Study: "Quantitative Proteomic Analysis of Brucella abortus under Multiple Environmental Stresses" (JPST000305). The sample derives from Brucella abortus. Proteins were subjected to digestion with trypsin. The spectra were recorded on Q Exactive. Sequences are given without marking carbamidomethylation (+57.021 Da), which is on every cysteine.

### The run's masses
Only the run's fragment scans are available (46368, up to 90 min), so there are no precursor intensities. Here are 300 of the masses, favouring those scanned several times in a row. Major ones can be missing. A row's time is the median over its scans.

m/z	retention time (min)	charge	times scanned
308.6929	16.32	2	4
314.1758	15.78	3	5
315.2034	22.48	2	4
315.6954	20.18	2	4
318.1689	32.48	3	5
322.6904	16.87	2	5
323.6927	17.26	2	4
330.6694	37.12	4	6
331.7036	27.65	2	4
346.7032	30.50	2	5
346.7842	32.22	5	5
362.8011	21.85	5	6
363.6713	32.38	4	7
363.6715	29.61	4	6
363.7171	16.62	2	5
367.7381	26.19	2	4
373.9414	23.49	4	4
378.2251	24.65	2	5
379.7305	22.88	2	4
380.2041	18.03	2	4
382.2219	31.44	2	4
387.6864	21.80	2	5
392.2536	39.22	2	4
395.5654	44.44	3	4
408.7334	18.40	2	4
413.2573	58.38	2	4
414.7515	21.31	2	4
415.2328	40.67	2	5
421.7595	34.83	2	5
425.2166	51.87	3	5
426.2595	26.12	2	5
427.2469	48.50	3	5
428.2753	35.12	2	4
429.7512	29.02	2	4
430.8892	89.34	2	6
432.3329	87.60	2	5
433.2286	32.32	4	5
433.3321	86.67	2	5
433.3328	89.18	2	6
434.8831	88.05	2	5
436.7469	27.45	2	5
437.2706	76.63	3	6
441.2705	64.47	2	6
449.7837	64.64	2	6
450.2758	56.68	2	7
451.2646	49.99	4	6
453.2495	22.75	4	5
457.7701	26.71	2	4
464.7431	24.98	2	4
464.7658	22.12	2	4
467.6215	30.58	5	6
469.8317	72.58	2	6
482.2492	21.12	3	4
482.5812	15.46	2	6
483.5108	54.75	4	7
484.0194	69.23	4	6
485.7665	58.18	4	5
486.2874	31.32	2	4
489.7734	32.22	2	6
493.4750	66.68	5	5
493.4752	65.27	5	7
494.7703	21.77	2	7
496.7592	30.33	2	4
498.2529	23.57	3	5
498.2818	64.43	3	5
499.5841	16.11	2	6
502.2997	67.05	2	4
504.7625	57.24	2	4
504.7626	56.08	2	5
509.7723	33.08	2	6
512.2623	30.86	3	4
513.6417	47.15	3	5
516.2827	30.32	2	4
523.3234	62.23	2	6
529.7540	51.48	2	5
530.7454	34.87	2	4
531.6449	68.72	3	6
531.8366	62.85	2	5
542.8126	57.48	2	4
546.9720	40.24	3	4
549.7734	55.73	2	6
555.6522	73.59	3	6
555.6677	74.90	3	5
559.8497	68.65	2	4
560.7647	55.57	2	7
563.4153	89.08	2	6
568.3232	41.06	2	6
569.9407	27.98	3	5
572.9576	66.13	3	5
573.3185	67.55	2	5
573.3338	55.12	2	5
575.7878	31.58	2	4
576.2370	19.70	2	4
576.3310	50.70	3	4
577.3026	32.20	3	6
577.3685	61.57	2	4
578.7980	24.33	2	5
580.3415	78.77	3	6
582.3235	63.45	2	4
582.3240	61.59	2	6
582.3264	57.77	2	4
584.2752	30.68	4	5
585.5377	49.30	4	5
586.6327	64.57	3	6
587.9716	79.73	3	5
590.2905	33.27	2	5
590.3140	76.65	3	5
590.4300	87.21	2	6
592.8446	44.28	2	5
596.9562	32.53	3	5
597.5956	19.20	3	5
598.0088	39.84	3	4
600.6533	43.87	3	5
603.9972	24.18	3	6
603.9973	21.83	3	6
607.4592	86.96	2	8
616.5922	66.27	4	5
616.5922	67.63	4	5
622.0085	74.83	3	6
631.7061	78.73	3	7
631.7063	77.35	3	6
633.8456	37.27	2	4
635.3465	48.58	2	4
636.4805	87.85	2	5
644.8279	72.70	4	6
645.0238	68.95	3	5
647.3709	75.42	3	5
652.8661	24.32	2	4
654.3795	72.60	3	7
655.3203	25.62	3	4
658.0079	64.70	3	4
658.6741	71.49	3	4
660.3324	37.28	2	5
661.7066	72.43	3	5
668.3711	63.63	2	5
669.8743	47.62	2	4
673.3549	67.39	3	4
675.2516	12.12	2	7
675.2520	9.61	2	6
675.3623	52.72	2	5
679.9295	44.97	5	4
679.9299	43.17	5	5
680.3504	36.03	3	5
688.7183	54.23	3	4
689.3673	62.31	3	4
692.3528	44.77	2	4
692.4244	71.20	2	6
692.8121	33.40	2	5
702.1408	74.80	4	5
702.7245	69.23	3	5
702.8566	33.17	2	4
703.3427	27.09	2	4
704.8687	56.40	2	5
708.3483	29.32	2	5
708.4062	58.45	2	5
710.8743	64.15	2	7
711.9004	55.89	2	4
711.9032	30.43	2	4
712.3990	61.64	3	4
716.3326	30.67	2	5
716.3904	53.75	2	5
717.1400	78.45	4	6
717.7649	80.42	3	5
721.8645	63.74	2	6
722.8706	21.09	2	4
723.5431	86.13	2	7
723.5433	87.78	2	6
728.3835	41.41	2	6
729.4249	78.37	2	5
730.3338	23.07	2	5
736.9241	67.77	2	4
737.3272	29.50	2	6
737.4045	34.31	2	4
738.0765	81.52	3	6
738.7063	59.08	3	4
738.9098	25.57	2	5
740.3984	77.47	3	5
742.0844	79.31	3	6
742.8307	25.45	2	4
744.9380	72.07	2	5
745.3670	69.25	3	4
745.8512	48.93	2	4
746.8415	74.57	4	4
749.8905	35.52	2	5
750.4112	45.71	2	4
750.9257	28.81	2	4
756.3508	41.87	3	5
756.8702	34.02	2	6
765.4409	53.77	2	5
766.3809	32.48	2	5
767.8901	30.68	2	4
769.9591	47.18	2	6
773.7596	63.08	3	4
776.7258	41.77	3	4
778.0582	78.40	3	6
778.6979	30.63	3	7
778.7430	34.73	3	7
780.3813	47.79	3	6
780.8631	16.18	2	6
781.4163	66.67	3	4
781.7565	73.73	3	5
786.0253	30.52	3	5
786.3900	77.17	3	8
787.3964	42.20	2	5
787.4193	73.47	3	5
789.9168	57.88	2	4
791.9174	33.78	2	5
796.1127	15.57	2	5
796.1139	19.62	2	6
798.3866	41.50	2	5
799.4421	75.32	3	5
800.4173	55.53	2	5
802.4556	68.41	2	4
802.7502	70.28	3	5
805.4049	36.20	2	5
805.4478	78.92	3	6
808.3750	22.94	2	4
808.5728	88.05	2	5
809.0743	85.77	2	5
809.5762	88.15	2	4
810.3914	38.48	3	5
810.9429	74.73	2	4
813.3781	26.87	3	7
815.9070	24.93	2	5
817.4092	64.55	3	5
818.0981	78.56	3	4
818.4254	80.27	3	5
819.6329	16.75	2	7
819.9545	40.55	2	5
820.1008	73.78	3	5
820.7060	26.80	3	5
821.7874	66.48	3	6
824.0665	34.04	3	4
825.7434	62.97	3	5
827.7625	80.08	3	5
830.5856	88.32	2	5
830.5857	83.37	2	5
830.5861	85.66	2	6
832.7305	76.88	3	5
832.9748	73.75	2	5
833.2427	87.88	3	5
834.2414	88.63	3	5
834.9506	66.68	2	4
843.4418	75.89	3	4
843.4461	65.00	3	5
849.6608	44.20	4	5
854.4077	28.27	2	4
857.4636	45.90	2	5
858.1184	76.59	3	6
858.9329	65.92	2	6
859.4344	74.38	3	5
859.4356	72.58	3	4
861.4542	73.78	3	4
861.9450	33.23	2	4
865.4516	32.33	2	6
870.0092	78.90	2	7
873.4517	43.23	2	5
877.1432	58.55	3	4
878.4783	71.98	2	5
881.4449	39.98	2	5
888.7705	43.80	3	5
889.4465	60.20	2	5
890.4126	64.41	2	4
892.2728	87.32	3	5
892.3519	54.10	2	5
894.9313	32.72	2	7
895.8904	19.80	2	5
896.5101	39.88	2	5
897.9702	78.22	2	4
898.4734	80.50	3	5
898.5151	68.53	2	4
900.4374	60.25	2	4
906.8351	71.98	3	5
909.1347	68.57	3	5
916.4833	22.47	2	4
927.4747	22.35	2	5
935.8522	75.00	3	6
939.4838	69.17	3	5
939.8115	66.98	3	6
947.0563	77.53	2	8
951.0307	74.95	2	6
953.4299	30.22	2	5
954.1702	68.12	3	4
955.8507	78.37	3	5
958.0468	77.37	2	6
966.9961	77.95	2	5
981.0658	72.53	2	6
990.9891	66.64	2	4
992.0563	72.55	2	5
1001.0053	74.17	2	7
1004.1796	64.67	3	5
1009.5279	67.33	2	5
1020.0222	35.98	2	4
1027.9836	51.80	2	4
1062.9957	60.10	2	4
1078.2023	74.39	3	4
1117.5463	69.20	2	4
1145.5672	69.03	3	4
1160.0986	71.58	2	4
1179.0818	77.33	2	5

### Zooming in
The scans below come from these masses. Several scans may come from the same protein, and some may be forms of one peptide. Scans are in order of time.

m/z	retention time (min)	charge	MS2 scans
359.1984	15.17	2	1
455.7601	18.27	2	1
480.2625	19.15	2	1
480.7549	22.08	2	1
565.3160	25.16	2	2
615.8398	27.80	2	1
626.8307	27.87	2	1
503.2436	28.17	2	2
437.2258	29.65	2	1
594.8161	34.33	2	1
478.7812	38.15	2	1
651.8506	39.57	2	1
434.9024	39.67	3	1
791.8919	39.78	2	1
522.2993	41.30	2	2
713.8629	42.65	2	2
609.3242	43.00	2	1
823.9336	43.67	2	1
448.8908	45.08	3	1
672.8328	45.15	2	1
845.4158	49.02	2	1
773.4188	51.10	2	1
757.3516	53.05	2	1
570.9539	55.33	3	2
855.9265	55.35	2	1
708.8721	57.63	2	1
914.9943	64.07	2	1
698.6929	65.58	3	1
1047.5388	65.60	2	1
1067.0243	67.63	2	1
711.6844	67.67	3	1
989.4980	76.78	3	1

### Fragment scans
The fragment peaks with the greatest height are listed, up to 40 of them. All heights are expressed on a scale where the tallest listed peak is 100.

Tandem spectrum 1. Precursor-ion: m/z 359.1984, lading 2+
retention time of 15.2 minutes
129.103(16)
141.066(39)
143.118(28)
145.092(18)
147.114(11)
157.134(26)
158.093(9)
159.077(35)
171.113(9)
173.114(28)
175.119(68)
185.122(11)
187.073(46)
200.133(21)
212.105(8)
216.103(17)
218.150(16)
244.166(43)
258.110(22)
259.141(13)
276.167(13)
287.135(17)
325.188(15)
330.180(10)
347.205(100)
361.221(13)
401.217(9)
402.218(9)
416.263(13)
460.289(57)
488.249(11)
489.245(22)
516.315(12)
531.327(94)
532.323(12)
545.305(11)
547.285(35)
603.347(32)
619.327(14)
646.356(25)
First choice: ADAIATR (confidence 99%)
Protein: Kinesin (BruAb1_1029, Q57DA5)
Annotated peaks: y(3) (347.21), y(5) (531.33), y(1) (175.12), y(4) (460.29), b(2) (187.07), a(2) (159.08), y(6) (646.36), b(3) (258.11), y(2)-NH3 (259.14), y(2) (276.17), y(3)-NH3 (330.18), y(1)-NH3 (158.09)

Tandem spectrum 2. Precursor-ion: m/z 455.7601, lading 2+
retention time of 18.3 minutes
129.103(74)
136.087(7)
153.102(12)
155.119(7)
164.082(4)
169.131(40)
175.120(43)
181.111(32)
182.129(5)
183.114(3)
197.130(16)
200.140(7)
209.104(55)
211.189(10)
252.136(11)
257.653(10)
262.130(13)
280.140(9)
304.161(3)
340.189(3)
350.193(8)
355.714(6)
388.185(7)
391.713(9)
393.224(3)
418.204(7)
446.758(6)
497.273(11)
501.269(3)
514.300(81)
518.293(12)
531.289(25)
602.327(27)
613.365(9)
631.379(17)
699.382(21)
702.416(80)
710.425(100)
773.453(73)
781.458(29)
First choice: HAAILTER (confidence 99%)
Protein: Kinesin (BruAb1_1029, Q57DA5)
Annotated peaks: y(6) (702.42), y(7) (773.45), b(2) (209.10), y(1) (175.12), a(2) (181.11), y(5) (631.38), b(3)-H2O (262.13), y(4) (518.29), b(3) (280.14), y(5)-H2O (613.37), y(3)-NH3 (388.19), p-H2O 2+ (446.76), y(4)-NH3 (501.27), y(2) (304.16), b(4) (393.22)

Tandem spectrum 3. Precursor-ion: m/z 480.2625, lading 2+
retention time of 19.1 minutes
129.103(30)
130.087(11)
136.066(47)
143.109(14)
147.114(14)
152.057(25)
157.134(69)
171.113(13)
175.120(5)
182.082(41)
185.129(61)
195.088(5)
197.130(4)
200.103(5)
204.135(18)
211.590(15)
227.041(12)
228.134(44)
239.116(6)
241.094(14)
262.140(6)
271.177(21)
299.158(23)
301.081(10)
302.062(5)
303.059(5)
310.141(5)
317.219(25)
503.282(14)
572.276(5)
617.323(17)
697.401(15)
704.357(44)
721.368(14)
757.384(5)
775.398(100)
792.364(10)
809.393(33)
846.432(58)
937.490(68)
First choice: LAASNGELGK (confidence 99%)
Protein: Kinesin (BruAb1_1029, Q57DA5)
Annotated peaks: y(8) (775.40), a(2) (157.13), b(2) (185.13), y(9) (846.43), y(7) (704.36), y(1)-H2O (129.10), y(3) (317.22), y(2) (204.14), y(6) (617.32), y(5) (503.28), y(1) (147.11), int(LG) (171.11), y(1)-NH3 (130.09), y(8)-H2O (757.38)

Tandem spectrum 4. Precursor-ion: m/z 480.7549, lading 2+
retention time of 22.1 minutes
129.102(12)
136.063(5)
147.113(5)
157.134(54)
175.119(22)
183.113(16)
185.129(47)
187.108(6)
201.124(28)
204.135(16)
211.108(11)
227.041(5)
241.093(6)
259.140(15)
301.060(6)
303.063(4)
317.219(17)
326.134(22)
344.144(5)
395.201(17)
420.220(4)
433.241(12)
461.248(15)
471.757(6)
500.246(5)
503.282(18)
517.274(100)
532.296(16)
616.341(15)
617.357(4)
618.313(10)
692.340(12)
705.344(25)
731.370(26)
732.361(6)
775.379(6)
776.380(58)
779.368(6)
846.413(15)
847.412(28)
Compared with scan 3, this peptide measures about 0.98 Da heavier. Shared peaks include scan 3's b(2), y(1), y(2), y(3) and y(5). Shifted by that mass: that scan's y(6) to 618.31, y(7) to 705.34, y(8) to 776.38, y(9) to 847.41.
First choice: LAASN[+0.9840]GELGK (confidence 99%)
Protein: Kinesin (BruAb1_1029, Q57DA5)
Annotated peaks: y(8) (776.38), a(2) (157.13), b(2) (185.13), y(9) (847.41), y(7) (705.34), y(5) (503.28), y(3) (317.22), y(2) (204.14), y(1)-H2O (129.10), y(6) (618.31), y(2)-NH3 (187.11), y(1) (147.11)

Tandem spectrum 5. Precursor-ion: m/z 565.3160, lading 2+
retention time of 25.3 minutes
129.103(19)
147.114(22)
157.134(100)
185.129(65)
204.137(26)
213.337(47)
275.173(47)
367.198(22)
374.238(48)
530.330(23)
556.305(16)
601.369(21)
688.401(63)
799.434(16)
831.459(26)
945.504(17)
First choice: ALEQSAGVVAGK (confidence 99%)
Protein: Kinesin (BruAb1_1029, Q57DA5)
Annotated peaks: a(2) (157.13), b(2) (185.13), y(8) (688.40), y(4) (374.24), y(3) (275.17), y(2) (204.14), y(6) (530.33), y(1) (147.11), y(7) (601.37), y(1)-H2O (129.10), y(10) (945.50), y(9)-NH3 (799.43), p-H2O 2+ (556.31)

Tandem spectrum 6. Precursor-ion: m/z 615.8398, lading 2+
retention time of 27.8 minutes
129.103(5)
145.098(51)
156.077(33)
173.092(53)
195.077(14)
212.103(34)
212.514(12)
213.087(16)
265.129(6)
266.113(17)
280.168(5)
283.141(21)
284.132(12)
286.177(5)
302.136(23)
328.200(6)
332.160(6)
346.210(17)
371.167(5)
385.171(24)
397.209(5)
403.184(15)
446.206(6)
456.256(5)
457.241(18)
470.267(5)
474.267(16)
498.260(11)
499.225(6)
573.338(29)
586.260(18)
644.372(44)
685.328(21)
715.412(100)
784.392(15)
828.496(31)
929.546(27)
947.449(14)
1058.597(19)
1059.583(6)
First choice: TAETIAAVQQAK (confidence 99%)
Protein: Kinesin (BruAb1_1029, Q57DA5)
Annotated peaks: y(7) (715.41), b(2) (173.09), a(2) (145.10), y(6) (644.37), y(8) (828.50), y(5) (573.34), y(9) (929.55), b(4)-H2O (385.17), b(3) (302.14), y(10) (1058.60), y(4)-NH3 (457.24), y(3) (346.21), y(4) (474.27), b(4) (403.18), b(5)-H2O (498.26), y(3)-H2O (328.20), y(1)-H2O (129.10), int(TIA) (286.18), y(4)-H2O (456.26)

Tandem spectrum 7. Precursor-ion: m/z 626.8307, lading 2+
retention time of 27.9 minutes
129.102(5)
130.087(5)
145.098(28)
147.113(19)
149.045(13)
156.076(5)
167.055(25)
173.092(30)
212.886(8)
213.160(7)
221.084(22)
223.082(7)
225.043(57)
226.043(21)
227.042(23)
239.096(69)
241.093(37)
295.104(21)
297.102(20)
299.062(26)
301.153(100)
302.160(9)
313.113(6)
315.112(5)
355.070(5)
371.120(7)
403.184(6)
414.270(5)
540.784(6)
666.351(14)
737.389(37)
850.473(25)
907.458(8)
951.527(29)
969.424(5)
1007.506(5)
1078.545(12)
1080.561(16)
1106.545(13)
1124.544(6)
First choice: unknown

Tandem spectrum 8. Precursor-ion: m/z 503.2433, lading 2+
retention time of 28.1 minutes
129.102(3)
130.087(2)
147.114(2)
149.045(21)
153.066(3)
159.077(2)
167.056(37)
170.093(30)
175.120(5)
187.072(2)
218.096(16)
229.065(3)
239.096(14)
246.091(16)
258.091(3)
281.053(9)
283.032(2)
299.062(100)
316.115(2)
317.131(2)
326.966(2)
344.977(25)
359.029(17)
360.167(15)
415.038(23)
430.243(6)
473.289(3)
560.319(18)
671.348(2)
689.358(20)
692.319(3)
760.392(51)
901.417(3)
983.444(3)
First choice: NMAESLGAGR (confidence 99%)
Protein: Kinesin (BruAb1_1029, Q57DA5)
Annotated peaks: y(8) (760.39), y(7) (689.36), y(6) (560.32), b(2) (246.09), a(2) (218.10), y(1) (175.12), b(2)-NH3 (229.07), y(5) (473.29), b(3) (317.13), y(7)-H2O (671.35)

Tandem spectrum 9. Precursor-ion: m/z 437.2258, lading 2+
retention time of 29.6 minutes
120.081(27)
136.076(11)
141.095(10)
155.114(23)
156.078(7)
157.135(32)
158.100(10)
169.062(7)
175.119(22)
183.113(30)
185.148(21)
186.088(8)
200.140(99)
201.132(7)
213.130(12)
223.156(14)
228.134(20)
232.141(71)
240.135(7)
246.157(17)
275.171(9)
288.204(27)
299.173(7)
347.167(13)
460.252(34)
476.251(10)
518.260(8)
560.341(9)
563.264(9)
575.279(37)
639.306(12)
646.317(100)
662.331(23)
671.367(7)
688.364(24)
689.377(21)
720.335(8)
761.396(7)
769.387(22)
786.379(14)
First choice: NLADIDGR (confidence 99%)
Protein: Kinesin (BruAb1_1029, Q57DA5)
Annotated peaks: y(6) (646.32), a(2) (200.14), y(2) (232.14), y(5) (575.28), y(4) (460.25), y(1) (175.12), b(2) (228.13), y(3) (347.17), b(3) (299.17)

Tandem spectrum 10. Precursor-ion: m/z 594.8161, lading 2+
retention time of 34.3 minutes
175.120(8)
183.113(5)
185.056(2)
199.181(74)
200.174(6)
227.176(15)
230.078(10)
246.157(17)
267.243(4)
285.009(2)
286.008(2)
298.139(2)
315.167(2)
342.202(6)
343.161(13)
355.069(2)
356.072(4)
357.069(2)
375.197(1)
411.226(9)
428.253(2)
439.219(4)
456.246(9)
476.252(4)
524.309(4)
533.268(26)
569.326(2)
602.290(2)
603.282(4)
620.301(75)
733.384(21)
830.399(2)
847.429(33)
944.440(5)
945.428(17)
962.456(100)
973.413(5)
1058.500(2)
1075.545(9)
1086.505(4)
First choice: LIDNLSGTEAR (confidence 99%)
Protein: Kinesin (BruAb1_1029, Q57DA5)
Annotated peaks: y(9) (962.46), y(6) (620.30), a(2) (199.18), y(8) (847.43), y(5) (533.27), y(7) (733.38), y(9)-NH3 (945.43), y(2) (246.16), b(2) (227.18), int(IDN) (343.16), int(DN) (230.08), b(4) (456.25), y(10) (1075.55), y(1) (175.12), b(3) (342.20), y(9)-H2O (944.44), y(6)-NH3 (603.28), b(4)-NH3 (439.22), y(4) (476.25), y(6)-H2O (602.29), b(5) (569.33), a(4) (428.25), y(8)-NH3 (830.40), int(NLS) (315.17), y(3) (375.20)

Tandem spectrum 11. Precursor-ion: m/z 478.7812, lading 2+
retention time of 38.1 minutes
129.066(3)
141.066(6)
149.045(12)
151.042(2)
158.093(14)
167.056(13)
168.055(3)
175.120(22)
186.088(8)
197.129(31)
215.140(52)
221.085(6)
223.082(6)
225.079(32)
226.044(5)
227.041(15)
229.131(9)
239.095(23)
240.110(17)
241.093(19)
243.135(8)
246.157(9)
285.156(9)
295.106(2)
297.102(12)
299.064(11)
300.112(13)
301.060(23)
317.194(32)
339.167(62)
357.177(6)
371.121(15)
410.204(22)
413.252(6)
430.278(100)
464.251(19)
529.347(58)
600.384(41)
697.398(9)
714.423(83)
First choice: ELNAVLAAR (confidence 99%)
Protein: Kinesin (BruAb1_1029, Q57DA5)
Annotated peaks: y(4) (430.28), y(7) (714.42), b(3)-H2O (339.17), y(5) (529.35), a(2) (215.14), y(6) (600.38), y(3) (317.19), b(4)-H2O (410.20), y(1) (175.12), y(1)-NH3 (158.09), y(2)-NH3 (229.13), int(NAV) (285.16), y(2) (246.16), y(7)-NH3 (697.40), b(2) (243.14), int(NA) (186.09), y(4)-NH3 (413.25), b(3) (357.18)

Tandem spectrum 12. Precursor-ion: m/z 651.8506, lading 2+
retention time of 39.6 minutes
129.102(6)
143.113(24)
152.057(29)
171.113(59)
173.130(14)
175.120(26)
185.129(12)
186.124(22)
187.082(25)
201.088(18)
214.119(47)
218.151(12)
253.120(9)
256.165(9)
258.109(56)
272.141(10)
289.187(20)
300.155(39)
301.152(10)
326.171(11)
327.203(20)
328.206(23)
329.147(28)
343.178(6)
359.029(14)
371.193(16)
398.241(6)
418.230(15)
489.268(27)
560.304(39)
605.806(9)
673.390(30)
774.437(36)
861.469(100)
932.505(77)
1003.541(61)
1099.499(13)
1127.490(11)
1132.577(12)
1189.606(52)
First choice: IGEAASTLAAEAAK (confidence 99%)
Protein: Kinesin (BruAb1_1029, Q57DA5)
Annotated peaks: y(9) (861.47), y(10) (932.51), y(11) (1003.54), b(2) (171.11), int(GEA) (258.11), y(13) (1189.61), b(3) (300.16), y(6) (560.30), y(8) (774.44), y(7) (673.39), int(GEAA) (329.15), y(5) (489.27), y(3) (289.19), int(EA) (201.09), b(4) (371.19), y(4) (418.23), y(2) (218.15), int(LA) (185.13), y(12) (1132.58), int(LAA) (256.17), y(1)-H2O (129.10)

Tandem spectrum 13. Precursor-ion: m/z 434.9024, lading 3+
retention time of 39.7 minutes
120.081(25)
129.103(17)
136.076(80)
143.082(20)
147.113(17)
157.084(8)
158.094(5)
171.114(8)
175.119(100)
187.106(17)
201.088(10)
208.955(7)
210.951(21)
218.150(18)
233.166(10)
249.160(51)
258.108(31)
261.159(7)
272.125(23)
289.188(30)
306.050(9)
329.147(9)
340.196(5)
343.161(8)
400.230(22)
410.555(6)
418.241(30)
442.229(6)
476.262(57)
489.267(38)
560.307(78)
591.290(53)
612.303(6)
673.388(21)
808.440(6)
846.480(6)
Same neutral mass as scan 12, in a different charge state and at about the same time. Shared peaks include that scan's b(2), y(2), y(3), y(5), y(6) and y(7).
First choice: IGEAASTLAAEAAK (confidence 99%)
Protein: Kinesin (BruAb1_1029, Q57DA5)
Annotated peaks: y(6) (560.31), y(5) (489.27), int(GEA) (258.11), y(3) (289.19), int(EAA) (272.13), y(7) (673.39), y(2) (218.15), y(1)-H2O (129.10), y(1) (147.11), int(GEAA) (329.15), b(2) (171.11), int(AAEA) (343.16), b(7)-H2O (612.30), b(5) (442.23)

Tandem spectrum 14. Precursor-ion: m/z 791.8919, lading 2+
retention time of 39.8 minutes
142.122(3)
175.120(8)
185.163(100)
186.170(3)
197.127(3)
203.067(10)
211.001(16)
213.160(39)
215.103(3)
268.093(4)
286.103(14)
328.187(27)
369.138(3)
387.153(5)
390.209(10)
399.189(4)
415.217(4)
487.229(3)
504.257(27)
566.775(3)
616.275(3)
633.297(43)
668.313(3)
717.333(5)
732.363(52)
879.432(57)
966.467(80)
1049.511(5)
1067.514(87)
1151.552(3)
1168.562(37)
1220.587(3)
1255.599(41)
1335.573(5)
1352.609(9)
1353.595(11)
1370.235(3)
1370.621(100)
First choice: LVDSTTSFVENTNR (confidence 99%)
Protein: Kinesin (BruAb1_1029, Q57DA5)
Annotated peaks: a(2) (185.16), y(12) (1370.62), y(9) (1067.51), y(8) (966.47), y(7) (879.43), y(6) (732.36), y(5) (633.30), y(11) (1255.60), b(2) (213.16), y(10) (1168.56), b(3) (328.19), y(4) (504.26), y(12)-NH3 (1353.60), int(DS) (203.07), y(3) (390.21), y(12)-H2O (1352.61), y(1) (175.12), y(9)-H2O (1049.51), b(4) (415.22), y(4)-NH3 (487.23), int(VD) (215.10), y(5)-NH3 (616.28)

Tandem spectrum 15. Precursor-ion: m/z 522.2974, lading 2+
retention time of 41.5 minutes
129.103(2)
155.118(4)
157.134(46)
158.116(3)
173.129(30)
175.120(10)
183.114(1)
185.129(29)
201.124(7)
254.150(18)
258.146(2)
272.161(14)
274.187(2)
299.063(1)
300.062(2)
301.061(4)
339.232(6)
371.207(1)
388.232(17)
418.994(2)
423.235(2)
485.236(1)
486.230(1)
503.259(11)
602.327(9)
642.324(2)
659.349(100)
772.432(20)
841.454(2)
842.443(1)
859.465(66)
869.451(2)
First choice: ALSIGVDNVR (confidence 99%)
Protein: Kinesin (BruAb1_1029, Q57DA5)
Annotated peaks: y(6) (659.35), y(8) (859.47), a(2) (157.13), int(LS-CO) (173.13), b(2) (185.13), y(7) (772.43), b(3)-H2O (254.15), y(3) (388.23), b(3) (272.16), y(4) (503.26), y(1) (175.12), y(5) (602.33), int(LS) (201.12), y(6)-NH3 (642.32), int(SIG) (258.15), y(2) (274.19), y(8)-H2O (841.45), y(4)-NH3 (486.23), y(8)-NH3 (842.44), y(3)-NH3 (371.21), int(LS-H2O) (183.11)

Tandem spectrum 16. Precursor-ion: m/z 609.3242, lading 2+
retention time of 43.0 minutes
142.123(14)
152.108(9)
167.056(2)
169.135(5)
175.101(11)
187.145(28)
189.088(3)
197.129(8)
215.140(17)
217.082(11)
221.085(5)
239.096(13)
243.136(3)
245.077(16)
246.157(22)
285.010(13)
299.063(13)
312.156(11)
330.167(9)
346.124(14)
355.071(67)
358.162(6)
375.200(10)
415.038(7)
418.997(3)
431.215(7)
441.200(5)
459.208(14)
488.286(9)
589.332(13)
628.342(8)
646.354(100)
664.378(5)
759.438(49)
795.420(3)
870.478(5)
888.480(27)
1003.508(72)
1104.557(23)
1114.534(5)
First choice: LTDELGTIEAR (confidence 99%)
Protein: Kinesin (BruAb1_1029, Q57DA5)
Annotated peaks: y(6) (646.35), y(9) (1003.51), y(7) (759.44), a(2) (187.15), y(8) (888.48), y(10) (1104.56), y(2) (246.16), b(2) (215.14), int(DE) (245.08), int(TDE) (346.12), b(4) (459.21), y(5) (589.33), b(3)-H2O (312.16), int(TD) (217.08), y(3) (375.20), b(3) (330.17), y(4) (488.29), b(2)-H2O (197.13), y(6)-H2O (628.34), a(4) (431.22), int(DEL) (358.16), b(4)-H2O (441.20), y(8)-H2O (870.48), int(TD-CO) (189.09), int(EL) (243.14)

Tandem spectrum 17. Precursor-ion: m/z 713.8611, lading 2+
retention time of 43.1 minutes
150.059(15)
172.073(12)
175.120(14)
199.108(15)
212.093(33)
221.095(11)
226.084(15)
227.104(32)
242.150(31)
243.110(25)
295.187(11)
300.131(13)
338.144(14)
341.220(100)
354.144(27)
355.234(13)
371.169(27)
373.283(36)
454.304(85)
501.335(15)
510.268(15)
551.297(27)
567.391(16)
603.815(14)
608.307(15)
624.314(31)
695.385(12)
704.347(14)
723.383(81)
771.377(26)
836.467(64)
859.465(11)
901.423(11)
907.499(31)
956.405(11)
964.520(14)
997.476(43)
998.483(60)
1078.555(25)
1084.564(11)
First choice: TASLHNVIAGNQAM (confidence 99%)
Protein: Kinesin (BruAb1_1029, Q57DA5)
Annotated peaks: int(VIAG) (341.22), b(7) (723.38), b(8) (836.47), int(IAG) (242.15), b(6) (624.31), b(9) (907.50), int(AGNQ) (371.17), b(11) (1078.56), int(AGN) (243.11), y(1) (150.06), b(5) (510.27), b(12) 2+ (603.82), b(10) (964.52), y(7) (704.35), int(GNQ) (300.13), a(7) (695.39), y(2) (221.10)

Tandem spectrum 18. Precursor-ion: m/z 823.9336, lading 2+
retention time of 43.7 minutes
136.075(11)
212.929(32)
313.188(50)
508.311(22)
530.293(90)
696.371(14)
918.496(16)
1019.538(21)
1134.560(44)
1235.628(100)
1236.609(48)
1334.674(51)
First choice: IAQVTDTTAVTLEER (confidence 90%)
Protein: Kinesin (BruAb1_1029, Q57DA5)
Annotated peaks: y(11) (1235.63), y(12) (1334.67), b(3) (313.19), y(10) (1134.56), y(9) (1019.54), y(8) (918.50)

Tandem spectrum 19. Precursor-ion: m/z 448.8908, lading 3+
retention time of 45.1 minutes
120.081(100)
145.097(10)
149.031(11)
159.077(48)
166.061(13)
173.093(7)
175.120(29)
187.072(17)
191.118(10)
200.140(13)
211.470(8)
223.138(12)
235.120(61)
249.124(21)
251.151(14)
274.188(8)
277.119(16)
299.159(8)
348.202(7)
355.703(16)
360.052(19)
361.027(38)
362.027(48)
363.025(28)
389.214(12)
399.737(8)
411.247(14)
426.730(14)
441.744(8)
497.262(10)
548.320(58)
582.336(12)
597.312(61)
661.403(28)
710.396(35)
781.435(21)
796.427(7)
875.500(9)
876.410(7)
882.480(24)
First choice: DAFETALGEHVR (confidence 99%)
Protein: Kinesin (BruAb1_1029, Q57DA5)
Annotated peaks: immonium F (120.08), y(5) (597.31), a(2) (159.08), y(6) (710.40), y(1) (175.12), y(8) (882.48), int(FE-CO) (249.12), y(7) (781.44), b(2) (187.07), y(6) 2+ (355.70), int(FE) (277.12), y(3) (411.25), int(TA-CO) (145.10), y(9)-H2O 2+ (497.26), y(5) 2+ (299.16), y(8) 2+ (441.74), y(2) (274.19), int(TA) (173.09)

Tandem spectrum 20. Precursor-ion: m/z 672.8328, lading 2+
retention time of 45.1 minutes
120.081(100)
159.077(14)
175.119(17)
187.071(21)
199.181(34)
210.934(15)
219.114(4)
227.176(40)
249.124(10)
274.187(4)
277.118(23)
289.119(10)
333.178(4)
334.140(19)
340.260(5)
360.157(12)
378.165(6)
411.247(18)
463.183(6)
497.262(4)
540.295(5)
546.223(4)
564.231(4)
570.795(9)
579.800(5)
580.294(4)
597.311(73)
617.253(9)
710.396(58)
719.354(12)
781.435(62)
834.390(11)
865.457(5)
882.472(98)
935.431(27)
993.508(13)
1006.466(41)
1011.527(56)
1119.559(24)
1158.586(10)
The same neutral mass as scan 19, in a different charge state and at about the same time. The peaks in common include scan 19's b(2), y(1), y(2), y(3), y(5), y(6), y(7) and y(8).
First choice: DAFETALGEHVR (confidence 99%)
Protein: Kinesin (BruAb1_1029, Q57DA5)
Annotated peaks: immonium F (120.08), y(8) (882.47), y(5) (597.31), y(7) (781.44), y(6) (710.40), y(9) (1011.53), int(FE) (277.12), b(2) (187.07), b(3) (334.14), y(3) (411.25), y(1) (175.12), a(2) (159.08), y(9)-H2O (993.51), int(FET-H2O) (360.16), int(FE-CO) (249.12), y(10) (1158.59), y(10)-H2O 2+ (570.80), b(6)-H2O (617.25), b(4) (463.18), int(FET) (378.17), y(8)-NH3 (865.46), y(10) 2+ (579.80), y(4) (540.30), int(AF) (219.11), y(2) (274.19), y(9)-H2O 2+ (497.26), b(5) (564.23), b(5)-H2O (546.22)
Apparently also in the isolation window: ILIATDGSELADK (2+), giving b(2) (227.18), y(3) (333.18), b(3) (340.26), y(7) (719.35), y(8) (834.39), y(9) (935.43), y(10) (1006.47), y(11) (1119.56)

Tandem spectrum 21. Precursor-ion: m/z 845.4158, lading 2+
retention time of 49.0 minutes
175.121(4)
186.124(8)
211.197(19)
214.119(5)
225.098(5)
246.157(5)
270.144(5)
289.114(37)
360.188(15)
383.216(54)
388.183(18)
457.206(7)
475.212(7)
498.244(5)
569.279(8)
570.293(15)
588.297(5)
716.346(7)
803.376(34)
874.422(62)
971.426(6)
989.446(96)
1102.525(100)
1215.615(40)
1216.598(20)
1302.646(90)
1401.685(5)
First choice: SSNVSLLDASFADHAR (confidence 99%)
Protein: Kinesin (BruAb1_1029, Q57DA5)
Annotated peaks: y(10) (1102.53), y(9) (989.45), y(12) (1302.65), y(8) (874.42), y(3) (383.22), y(11) (1215.62), b(3) (289.11), y(7) (803.38), b(4) (388.18), a(4) (360.19), b(6)-H2O (570.29), int(NV-CO) (186.12), y(5) (569.28), y(6) (716.35), b(5)-H2O (457.21), b(5) (475.21), y(9)-H2O (971.43), b(6) (588.30), y(2) (246.16), int(NV) (214.12), y(4) (498.24), y(1) (175.12)

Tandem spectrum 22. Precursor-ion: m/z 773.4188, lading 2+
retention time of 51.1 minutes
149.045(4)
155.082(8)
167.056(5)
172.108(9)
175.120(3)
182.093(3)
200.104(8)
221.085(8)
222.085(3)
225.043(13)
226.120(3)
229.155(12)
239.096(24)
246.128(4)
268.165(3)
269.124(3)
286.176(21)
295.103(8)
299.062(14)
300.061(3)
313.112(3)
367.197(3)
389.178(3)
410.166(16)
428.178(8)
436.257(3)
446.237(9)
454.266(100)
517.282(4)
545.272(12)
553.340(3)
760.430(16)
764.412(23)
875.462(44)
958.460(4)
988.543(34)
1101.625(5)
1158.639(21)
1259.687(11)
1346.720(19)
First choice: QASTGLIDSNLGTLR (confidence 99%)
Protein: Kinesin (BruAb1_1029, Q57DA5)
Annotated peaks: y(8) (875.46), y(9) (988.54), p-H2O 2+ (764.41), y(11) (1158.64), y(13) (1346.72), y(7) (760.43), y(12) (1259.69), a(2) (172.11), b(2) (200.10), b(5)-NH3 (428.18), y(10) (1101.63), b(2)-H2O (182.09), b(3)-H2O (269.12), y(1) (175.12)

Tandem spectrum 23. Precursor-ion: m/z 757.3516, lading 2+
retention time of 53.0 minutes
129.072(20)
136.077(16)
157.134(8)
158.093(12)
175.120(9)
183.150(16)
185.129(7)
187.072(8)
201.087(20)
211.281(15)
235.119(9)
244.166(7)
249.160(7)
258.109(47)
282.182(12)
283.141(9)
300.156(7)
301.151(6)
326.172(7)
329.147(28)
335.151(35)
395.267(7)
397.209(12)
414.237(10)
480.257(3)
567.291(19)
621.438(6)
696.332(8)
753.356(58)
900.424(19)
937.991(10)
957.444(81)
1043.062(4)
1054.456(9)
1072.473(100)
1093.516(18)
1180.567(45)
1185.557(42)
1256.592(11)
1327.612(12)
First choice: AGEALDGFGESFSAR (confidence 99%)
Protein: Kinesin (BruAb1_1029, Q57DA5)
Annotated peaks: y(10) (1072.47), y(9) (957.44), y(7) (753.36), b(3) (258.11), y(11) (1185.56), b(4) (329.15), int(EA) (201.09), y(5) (567.29), y(8) (900.42), y(1)-NH3 (158.09), y(12) (1256.59), y(10)-H2O (1054.46), y(1) (175.12), int(AL-CO) (157.13), int(GE) (187.07), y(6) (696.33), int(ALD) (300.16), int(AL) (185.13), a(4) (301.15), y(4) (480.26)

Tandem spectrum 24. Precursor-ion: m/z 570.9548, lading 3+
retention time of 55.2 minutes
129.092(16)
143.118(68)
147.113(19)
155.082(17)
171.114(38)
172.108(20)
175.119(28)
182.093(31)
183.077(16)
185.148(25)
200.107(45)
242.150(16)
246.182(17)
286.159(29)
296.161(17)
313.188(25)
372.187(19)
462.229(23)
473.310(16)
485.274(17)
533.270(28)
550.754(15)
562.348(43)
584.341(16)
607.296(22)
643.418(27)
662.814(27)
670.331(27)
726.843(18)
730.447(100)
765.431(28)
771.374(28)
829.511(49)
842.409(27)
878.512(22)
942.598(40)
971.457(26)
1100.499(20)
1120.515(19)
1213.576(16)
First choice: GLAQQLEEATHAATDR (confidence 99%)
Protein: Kinesin (BruAb1_1029, Q57DA5)
Annotated peaks: a(2) (143.12), b(2) (171.11), y(5) (533.27), y(1) (175.12), y(7) (771.37), y(12)-NH3 2+ (662.81), y(6) (670.33), y(8) (842.41), y(9) (971.46), int(LAQ) (313.19), y(4) (462.23), y(11) 2+ (607.30), y(10) (1100.50), y(13)-NH3 2+ (726.84), b(3) (242.15), y(11) (1213.58), y(10) 2+ (550.75)

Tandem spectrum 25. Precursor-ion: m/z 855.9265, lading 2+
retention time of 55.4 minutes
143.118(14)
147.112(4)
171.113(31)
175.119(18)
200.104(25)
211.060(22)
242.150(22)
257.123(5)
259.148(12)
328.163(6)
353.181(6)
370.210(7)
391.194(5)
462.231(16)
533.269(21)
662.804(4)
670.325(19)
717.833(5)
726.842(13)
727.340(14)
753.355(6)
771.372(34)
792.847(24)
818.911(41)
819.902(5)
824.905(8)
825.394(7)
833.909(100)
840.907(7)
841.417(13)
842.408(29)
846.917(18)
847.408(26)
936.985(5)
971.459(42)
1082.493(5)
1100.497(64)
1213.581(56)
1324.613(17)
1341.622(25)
The same neutral mass as scan 24, at another charge and at about the same time. The peaks in common include that scan's y(4), y(5), y(6), y(7), y(8), y(9), y(10) and y(11).
First choice: GLAQQLEEATHAATDR (confidence 99%)
Protein: Kinesin (BruAb1_1029, Q57DA5)
Annotated peaks: y(10) (1100.50), y(11) (1213.58), y(9) (971.46), y(7) (771.37), b(2) (171.11), y(8) (842.41), p-NH3 2+ (847.41), int(AQ) (200.10), b(3) (242.15), y(5) (533.27), y(6) (670.33), p-H2O 2+ (846.92), y(1) (175.12), y(12)-NH3 (1324.61), y(4) (462.23), a(2) (143.12), y(13)-NH3 2+ iso1 (727.34), y(13)-NH3 2+ (726.84), b(4) (370.21), y(8)-NH3 (825.39), b(4)-NH3 (353.18), int(AQQ) (328.16), y(10)-H2O (1082.49), int(QQ) (257.12), y(3) (391.19), y(12)-NH3 2+ (662.80)

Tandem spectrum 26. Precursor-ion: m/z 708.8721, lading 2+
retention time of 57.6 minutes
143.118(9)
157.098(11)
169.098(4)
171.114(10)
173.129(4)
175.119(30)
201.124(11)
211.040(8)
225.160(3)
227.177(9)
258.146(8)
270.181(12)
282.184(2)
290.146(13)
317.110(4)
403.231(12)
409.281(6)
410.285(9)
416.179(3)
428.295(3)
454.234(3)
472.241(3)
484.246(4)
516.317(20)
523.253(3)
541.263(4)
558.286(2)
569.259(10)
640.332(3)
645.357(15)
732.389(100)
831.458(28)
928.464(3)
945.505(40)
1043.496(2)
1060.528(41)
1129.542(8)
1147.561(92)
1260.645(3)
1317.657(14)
First choice: VGLSDNVSELIDR (confidence 99%)
Protein: Kinesin (BruAb1_1029, Q57DA5)
Annotated peaks: y(6) (732.39), y(10) (1147.56), y(9) (1060.53), y(8) (945.51), y(1) (175.12), y(7) (831.46), y(4) (516.32), y(5) (645.36), y(12) (1317.66), y(2) (290.15), y(3) (403.23), b(3) (270.18), int(LS) (201.12), b(2) (157.10), b(6)-NH3 (569.26), int(GL) (171.11), int(LI) (227.18), int(GL-CO) (143.12), y(10)-H2O (1129.54), int(GLS) (258.15), int(SDN) (317.11), int(LS-CO) (173.13), y(11) (1260.65), b(5) (472.24), int(SDNV) (416.18), b(5)-H2O (454.23), y(9)-NH3 (1043.50)

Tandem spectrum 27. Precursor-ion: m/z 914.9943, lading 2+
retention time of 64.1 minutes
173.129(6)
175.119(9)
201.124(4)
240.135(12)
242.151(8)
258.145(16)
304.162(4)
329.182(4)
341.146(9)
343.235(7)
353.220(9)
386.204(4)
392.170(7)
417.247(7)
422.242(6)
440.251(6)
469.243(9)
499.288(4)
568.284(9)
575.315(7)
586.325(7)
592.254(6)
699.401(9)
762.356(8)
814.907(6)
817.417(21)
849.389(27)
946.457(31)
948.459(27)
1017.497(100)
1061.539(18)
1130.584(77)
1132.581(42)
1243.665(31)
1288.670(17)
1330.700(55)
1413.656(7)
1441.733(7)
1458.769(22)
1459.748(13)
First choice: IGSLQSLIAENQSALER (confidence 99%)
Protein: Kinesin (BruAb1_1029, Q57DA5)
Annotated peaks: y(9) (1017.50), y(10) (1130.58), y(12) (1330.70), y(8) (946.46), y(11) (1243.67), y(13) (1458.77), y(7) (817.42), b(3) (258.15), b(3)-H2O (240.14), y(1) (175.12), b(4)-H2O (353.22), b(7) (699.40), int(LQ) (242.15), y(5) (575.32), y(13)-NH3 (1441.73), b(6) (586.33), y(3) (417.25), int(GSLQ) (386.20), y(2) (304.16), int(SLQ) (329.18), b(5) (499.29)
Apparently also in the isolation window: LSPDQGVAIVSGIAEGCR (2+), giving b(2) (201.12), y(3) (392.17), y(5) (592.25), y(7) (762.36), y(8) (849.39), y(9) (948.46), y(10) (1061.54), y(11) (1132.58), y(13) (1288.67)

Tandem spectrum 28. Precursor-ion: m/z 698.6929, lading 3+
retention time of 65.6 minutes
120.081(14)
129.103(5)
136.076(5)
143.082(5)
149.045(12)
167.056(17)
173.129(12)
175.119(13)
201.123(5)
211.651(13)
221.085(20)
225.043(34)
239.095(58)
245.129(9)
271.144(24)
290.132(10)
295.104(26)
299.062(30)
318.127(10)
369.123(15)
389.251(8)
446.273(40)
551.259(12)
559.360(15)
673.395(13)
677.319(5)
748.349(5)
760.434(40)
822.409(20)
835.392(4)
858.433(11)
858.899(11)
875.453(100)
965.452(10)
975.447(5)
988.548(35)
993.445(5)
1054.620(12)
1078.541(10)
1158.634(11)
Against scan 22, the neutral mass is about 548.23 Da heavier. Recurring here: that scan's y(1), y(7), y(8), y(9) and y(11). Moved by the same mass: that scan's b(2) to 748.35 (b(7) here).
First choice: AAQMFQASTGLIDSNLGTLR (confidence 99%)
Protein: Kinesin (BruAb1_1029, Q57DA5)
Annotated peaks: y(8) (875.45), y(7) (760.43), y(4) (446.27), y(9) (988.55), b(3) (271.14), y(5) (559.36), immonium F (120.08), y(1) (175.12), y(6) (673.40), y(8)-NH3 (858.43), y(11) (1158.63), a(10) (965.45), y(3) (389.25), b(6) (677.32), b(2) (143.08), b(10) (993.45), b(10)-H2O (975.45), b(7) (748.35), b(8) (835.39)

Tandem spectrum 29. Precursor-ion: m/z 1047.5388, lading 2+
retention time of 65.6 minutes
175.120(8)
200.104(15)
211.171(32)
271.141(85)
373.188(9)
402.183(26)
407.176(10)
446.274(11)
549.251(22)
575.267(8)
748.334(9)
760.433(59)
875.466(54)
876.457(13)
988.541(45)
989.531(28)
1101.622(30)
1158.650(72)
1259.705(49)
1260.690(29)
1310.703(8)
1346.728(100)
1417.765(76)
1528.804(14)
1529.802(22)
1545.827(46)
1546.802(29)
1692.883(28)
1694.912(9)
The same neutral mass as scan 28, at another charge and at about the same time. Shared peaks include that scan's b(3), y(1), y(4), y(7), y(8), y(9) and y(11).
First choice: AAQMFQASTGLIDSNLGTLR (confidence 99%)
Protein: Kinesin (BruAb1_1029, Q57DA5)
Annotated peaks: y(13) (1346.73), b(3) (271.14), y(14) (1417.77), y(11) (1158.65), y(7) (760.43), y(8) (875.47), y(12) (1259.71), y(15) (1545.83), y(9) (988.54), y(10) (1101.62), y(16) (1692.88), b(4) (402.18), b(5) (549.25), y(15)-NH3 iso1 (1529.80), int(AQ) (200.10), y(15)-NH3 (1528.80), y(4) (446.27), int(QMF) (407.18), y(1) (175.12)

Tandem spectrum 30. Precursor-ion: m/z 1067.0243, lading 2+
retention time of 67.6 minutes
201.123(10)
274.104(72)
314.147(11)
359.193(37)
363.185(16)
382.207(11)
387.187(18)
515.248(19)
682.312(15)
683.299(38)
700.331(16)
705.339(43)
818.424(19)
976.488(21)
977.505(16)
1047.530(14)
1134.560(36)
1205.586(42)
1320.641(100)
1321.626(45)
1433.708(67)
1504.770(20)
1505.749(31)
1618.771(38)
First choice: TGDIQNAIDASASALNEVTDK (confidence 99%)
Protein: Kinesin (BruAb1_1029, Q57DA5)
Annotated peaks: y(13) (1320.64), b(3) (274.10), y(14) (1433.71), y(6) (705.34), y(12) (1205.59), y(16) (1618.77), b(7)-NH3 (683.30), a(4) (359.19), y(11) (1134.56), y(9) (976.49), y(15) (1504.77), b(5) (515.25), y(7) (818.42), b(4) (387.19), b(7) (700.33), y(3) (363.19), b(7)-H2O (682.31), y(10) (1047.53), int(QNA) (314.15), int(VT) (201.12)

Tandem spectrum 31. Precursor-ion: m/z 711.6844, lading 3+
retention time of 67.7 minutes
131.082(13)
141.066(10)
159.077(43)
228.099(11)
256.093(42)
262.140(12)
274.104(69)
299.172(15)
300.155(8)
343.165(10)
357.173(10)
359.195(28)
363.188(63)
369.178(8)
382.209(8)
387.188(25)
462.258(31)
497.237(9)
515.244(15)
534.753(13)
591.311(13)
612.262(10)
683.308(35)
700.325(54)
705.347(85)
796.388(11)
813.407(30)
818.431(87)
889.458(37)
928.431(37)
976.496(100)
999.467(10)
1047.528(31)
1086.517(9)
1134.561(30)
Same neutral mass as scan 30, in a different charge state and at about the same time. Shared peaks include scan 30's b(5), b(7), y(3), y(6), y(7), y(9), y(10) and y(11).
First choice: TGDIQNAIDASASALNEVTDK (confidence 99%)
Protein: Kinesin (BruAb1_1029, Q57DA5)
Annotated peaks: y(9) (976.50), y(7) (818.43), y(6) (705.35), b(3) (274.10), y(3) (363.19), b(7) (700.33), b(2) (159.08), b(3)-H2O (256.09), b(9) (928.43), y(8) (889.46), b(7)-NH3 (683.31), y(10) (1047.53), y(4) (462.26), y(11) (1134.56), b(8) (813.41), a(4) (359.20), b(4) (387.19), b(5) (515.24), int(NAI) (299.17), a(2) (131.08), y(2) (262.14), b(8)-NH3 (796.39), b(10) (999.47), b(6)-NH3 (612.26), b(2)-H2O (141.07), b(5)-H2O (497.24), b(11) (1086.52), int(AID) (300.16), b(4)-H2O (369.18)

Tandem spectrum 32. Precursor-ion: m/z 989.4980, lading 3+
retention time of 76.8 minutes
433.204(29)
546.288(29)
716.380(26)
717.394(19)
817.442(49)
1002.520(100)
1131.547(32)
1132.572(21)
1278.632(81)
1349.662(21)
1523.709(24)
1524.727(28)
First choice: TTSLQNAIANSSAAISSAFEGQTGIIEER (confidence 90%)
Protein: Kinesin (BruAb1_1029, Q57DA5)
Annotated peaks: y(9) (1002.52), y(11) (1278.63), y(7) (817.44), y(3) (433.20), y(4) (546.29), y(12) (1349.66)

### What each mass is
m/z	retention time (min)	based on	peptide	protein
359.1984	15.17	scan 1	ADAIATR	Kinesin (Q57DA5)
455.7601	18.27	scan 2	HAAILTER	Kinesin (Q57DA5)
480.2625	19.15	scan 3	LAASNGELGK	Kinesin (Q57DA5)
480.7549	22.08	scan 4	LAASN[+0.9840]GELGK	Kinesin (Q57DA5)
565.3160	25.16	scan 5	ALEQSAGVVAGK	Kinesin (Q57DA5)
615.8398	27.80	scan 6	TAETIAAVQQAK	Kinesin (Q57DA5)
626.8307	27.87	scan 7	no label	-
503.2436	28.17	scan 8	NMAESLGAGR	Kinesin (Q57DA5)
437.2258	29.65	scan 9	NLADIDGR	Kinesin (Q57DA5)
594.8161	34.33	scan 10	LIDNLSGTEAR	Kinesin (Q57DA5)
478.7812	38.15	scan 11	ELNAVLAAR	Kinesin (Q57DA5)
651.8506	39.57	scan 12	IGEAASTLAAEAAK	Kinesin (Q57DA5)
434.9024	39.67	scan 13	IGEAASTLAAEAAK	Kinesin (Q57DA5)
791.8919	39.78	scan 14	LVDSTTSFVENTNR	Kinesin (Q57DA5)
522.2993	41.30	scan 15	ALSIGVDNVR	Kinesin (Q57DA5)
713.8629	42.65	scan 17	TASLHNVIAGNQAM	Kinesin (Q57DA5)
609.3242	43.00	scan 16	LTDELGTIEAR	Kinesin (Q57DA5)
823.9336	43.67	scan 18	IAQVTDTTAVTLEER	Kinesin (Q57DA5)
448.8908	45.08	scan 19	DAFETALGEHVR	Kinesin (Q57DA5)
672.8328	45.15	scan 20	DAFETALGEHVR	Kinesin (Q57DA5)
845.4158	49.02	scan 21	SSNVSLLDASFADHAR	Kinesin (Q57DA5)
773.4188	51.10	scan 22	QASTGLIDSNLGTLR	Kinesin (Q57DA5)
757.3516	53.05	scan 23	AGEALDGFGESFSAR	Kinesin (Q57DA5)
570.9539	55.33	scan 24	GLAQQLEEATHAATDR	Kinesin (Q57DA5)
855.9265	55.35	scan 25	GLAQQLEEATHAATDR	Kinesin (Q57DA5)
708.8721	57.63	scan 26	VGLSDNVSELIDR	Kinesin (Q57DA5)
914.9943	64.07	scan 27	IGSLQSLIAENQSALER	Kinesin (Q57DA5)
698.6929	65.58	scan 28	AAQMFQASTGLIDSNLGTLR	Kinesin (Q57DA5)
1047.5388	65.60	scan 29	AAQMFQASTGLIDSNLGTLR	Kinesin (Q57DA5)
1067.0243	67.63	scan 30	TGDIQNAIDASASALNEVTDK	Kinesin (Q57DA5)
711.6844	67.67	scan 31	TGDIQNAIDASASALNEVTDK	Kinesin (Q57DA5)
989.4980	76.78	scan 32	TTSLQNAIANSSAAISSAFEGQTGIIEER	Kinesin (Q57DA5)

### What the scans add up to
- Scans 1, 2, 3, 4, 5, 6, 8, 9, 10, 11, 12, 13, 14, 15, 16, 17, 18, 19, 20, 21, 22, 23, 24, 25, 26, 27, 28, 29, 30, 31 and 32: 25 peptides of Kinesin (BruAb1_1029, Q57DA5). These scans cover residues 606-634, 643-658, 664-677, 708-724, 732-753, 817-845, 852-861, 863-874, 879-918, 937-947, 985-991, 1010-1024, 1027-1035, 1060-1075, 1091-1125 and 1133-1174 of its 1553 residues.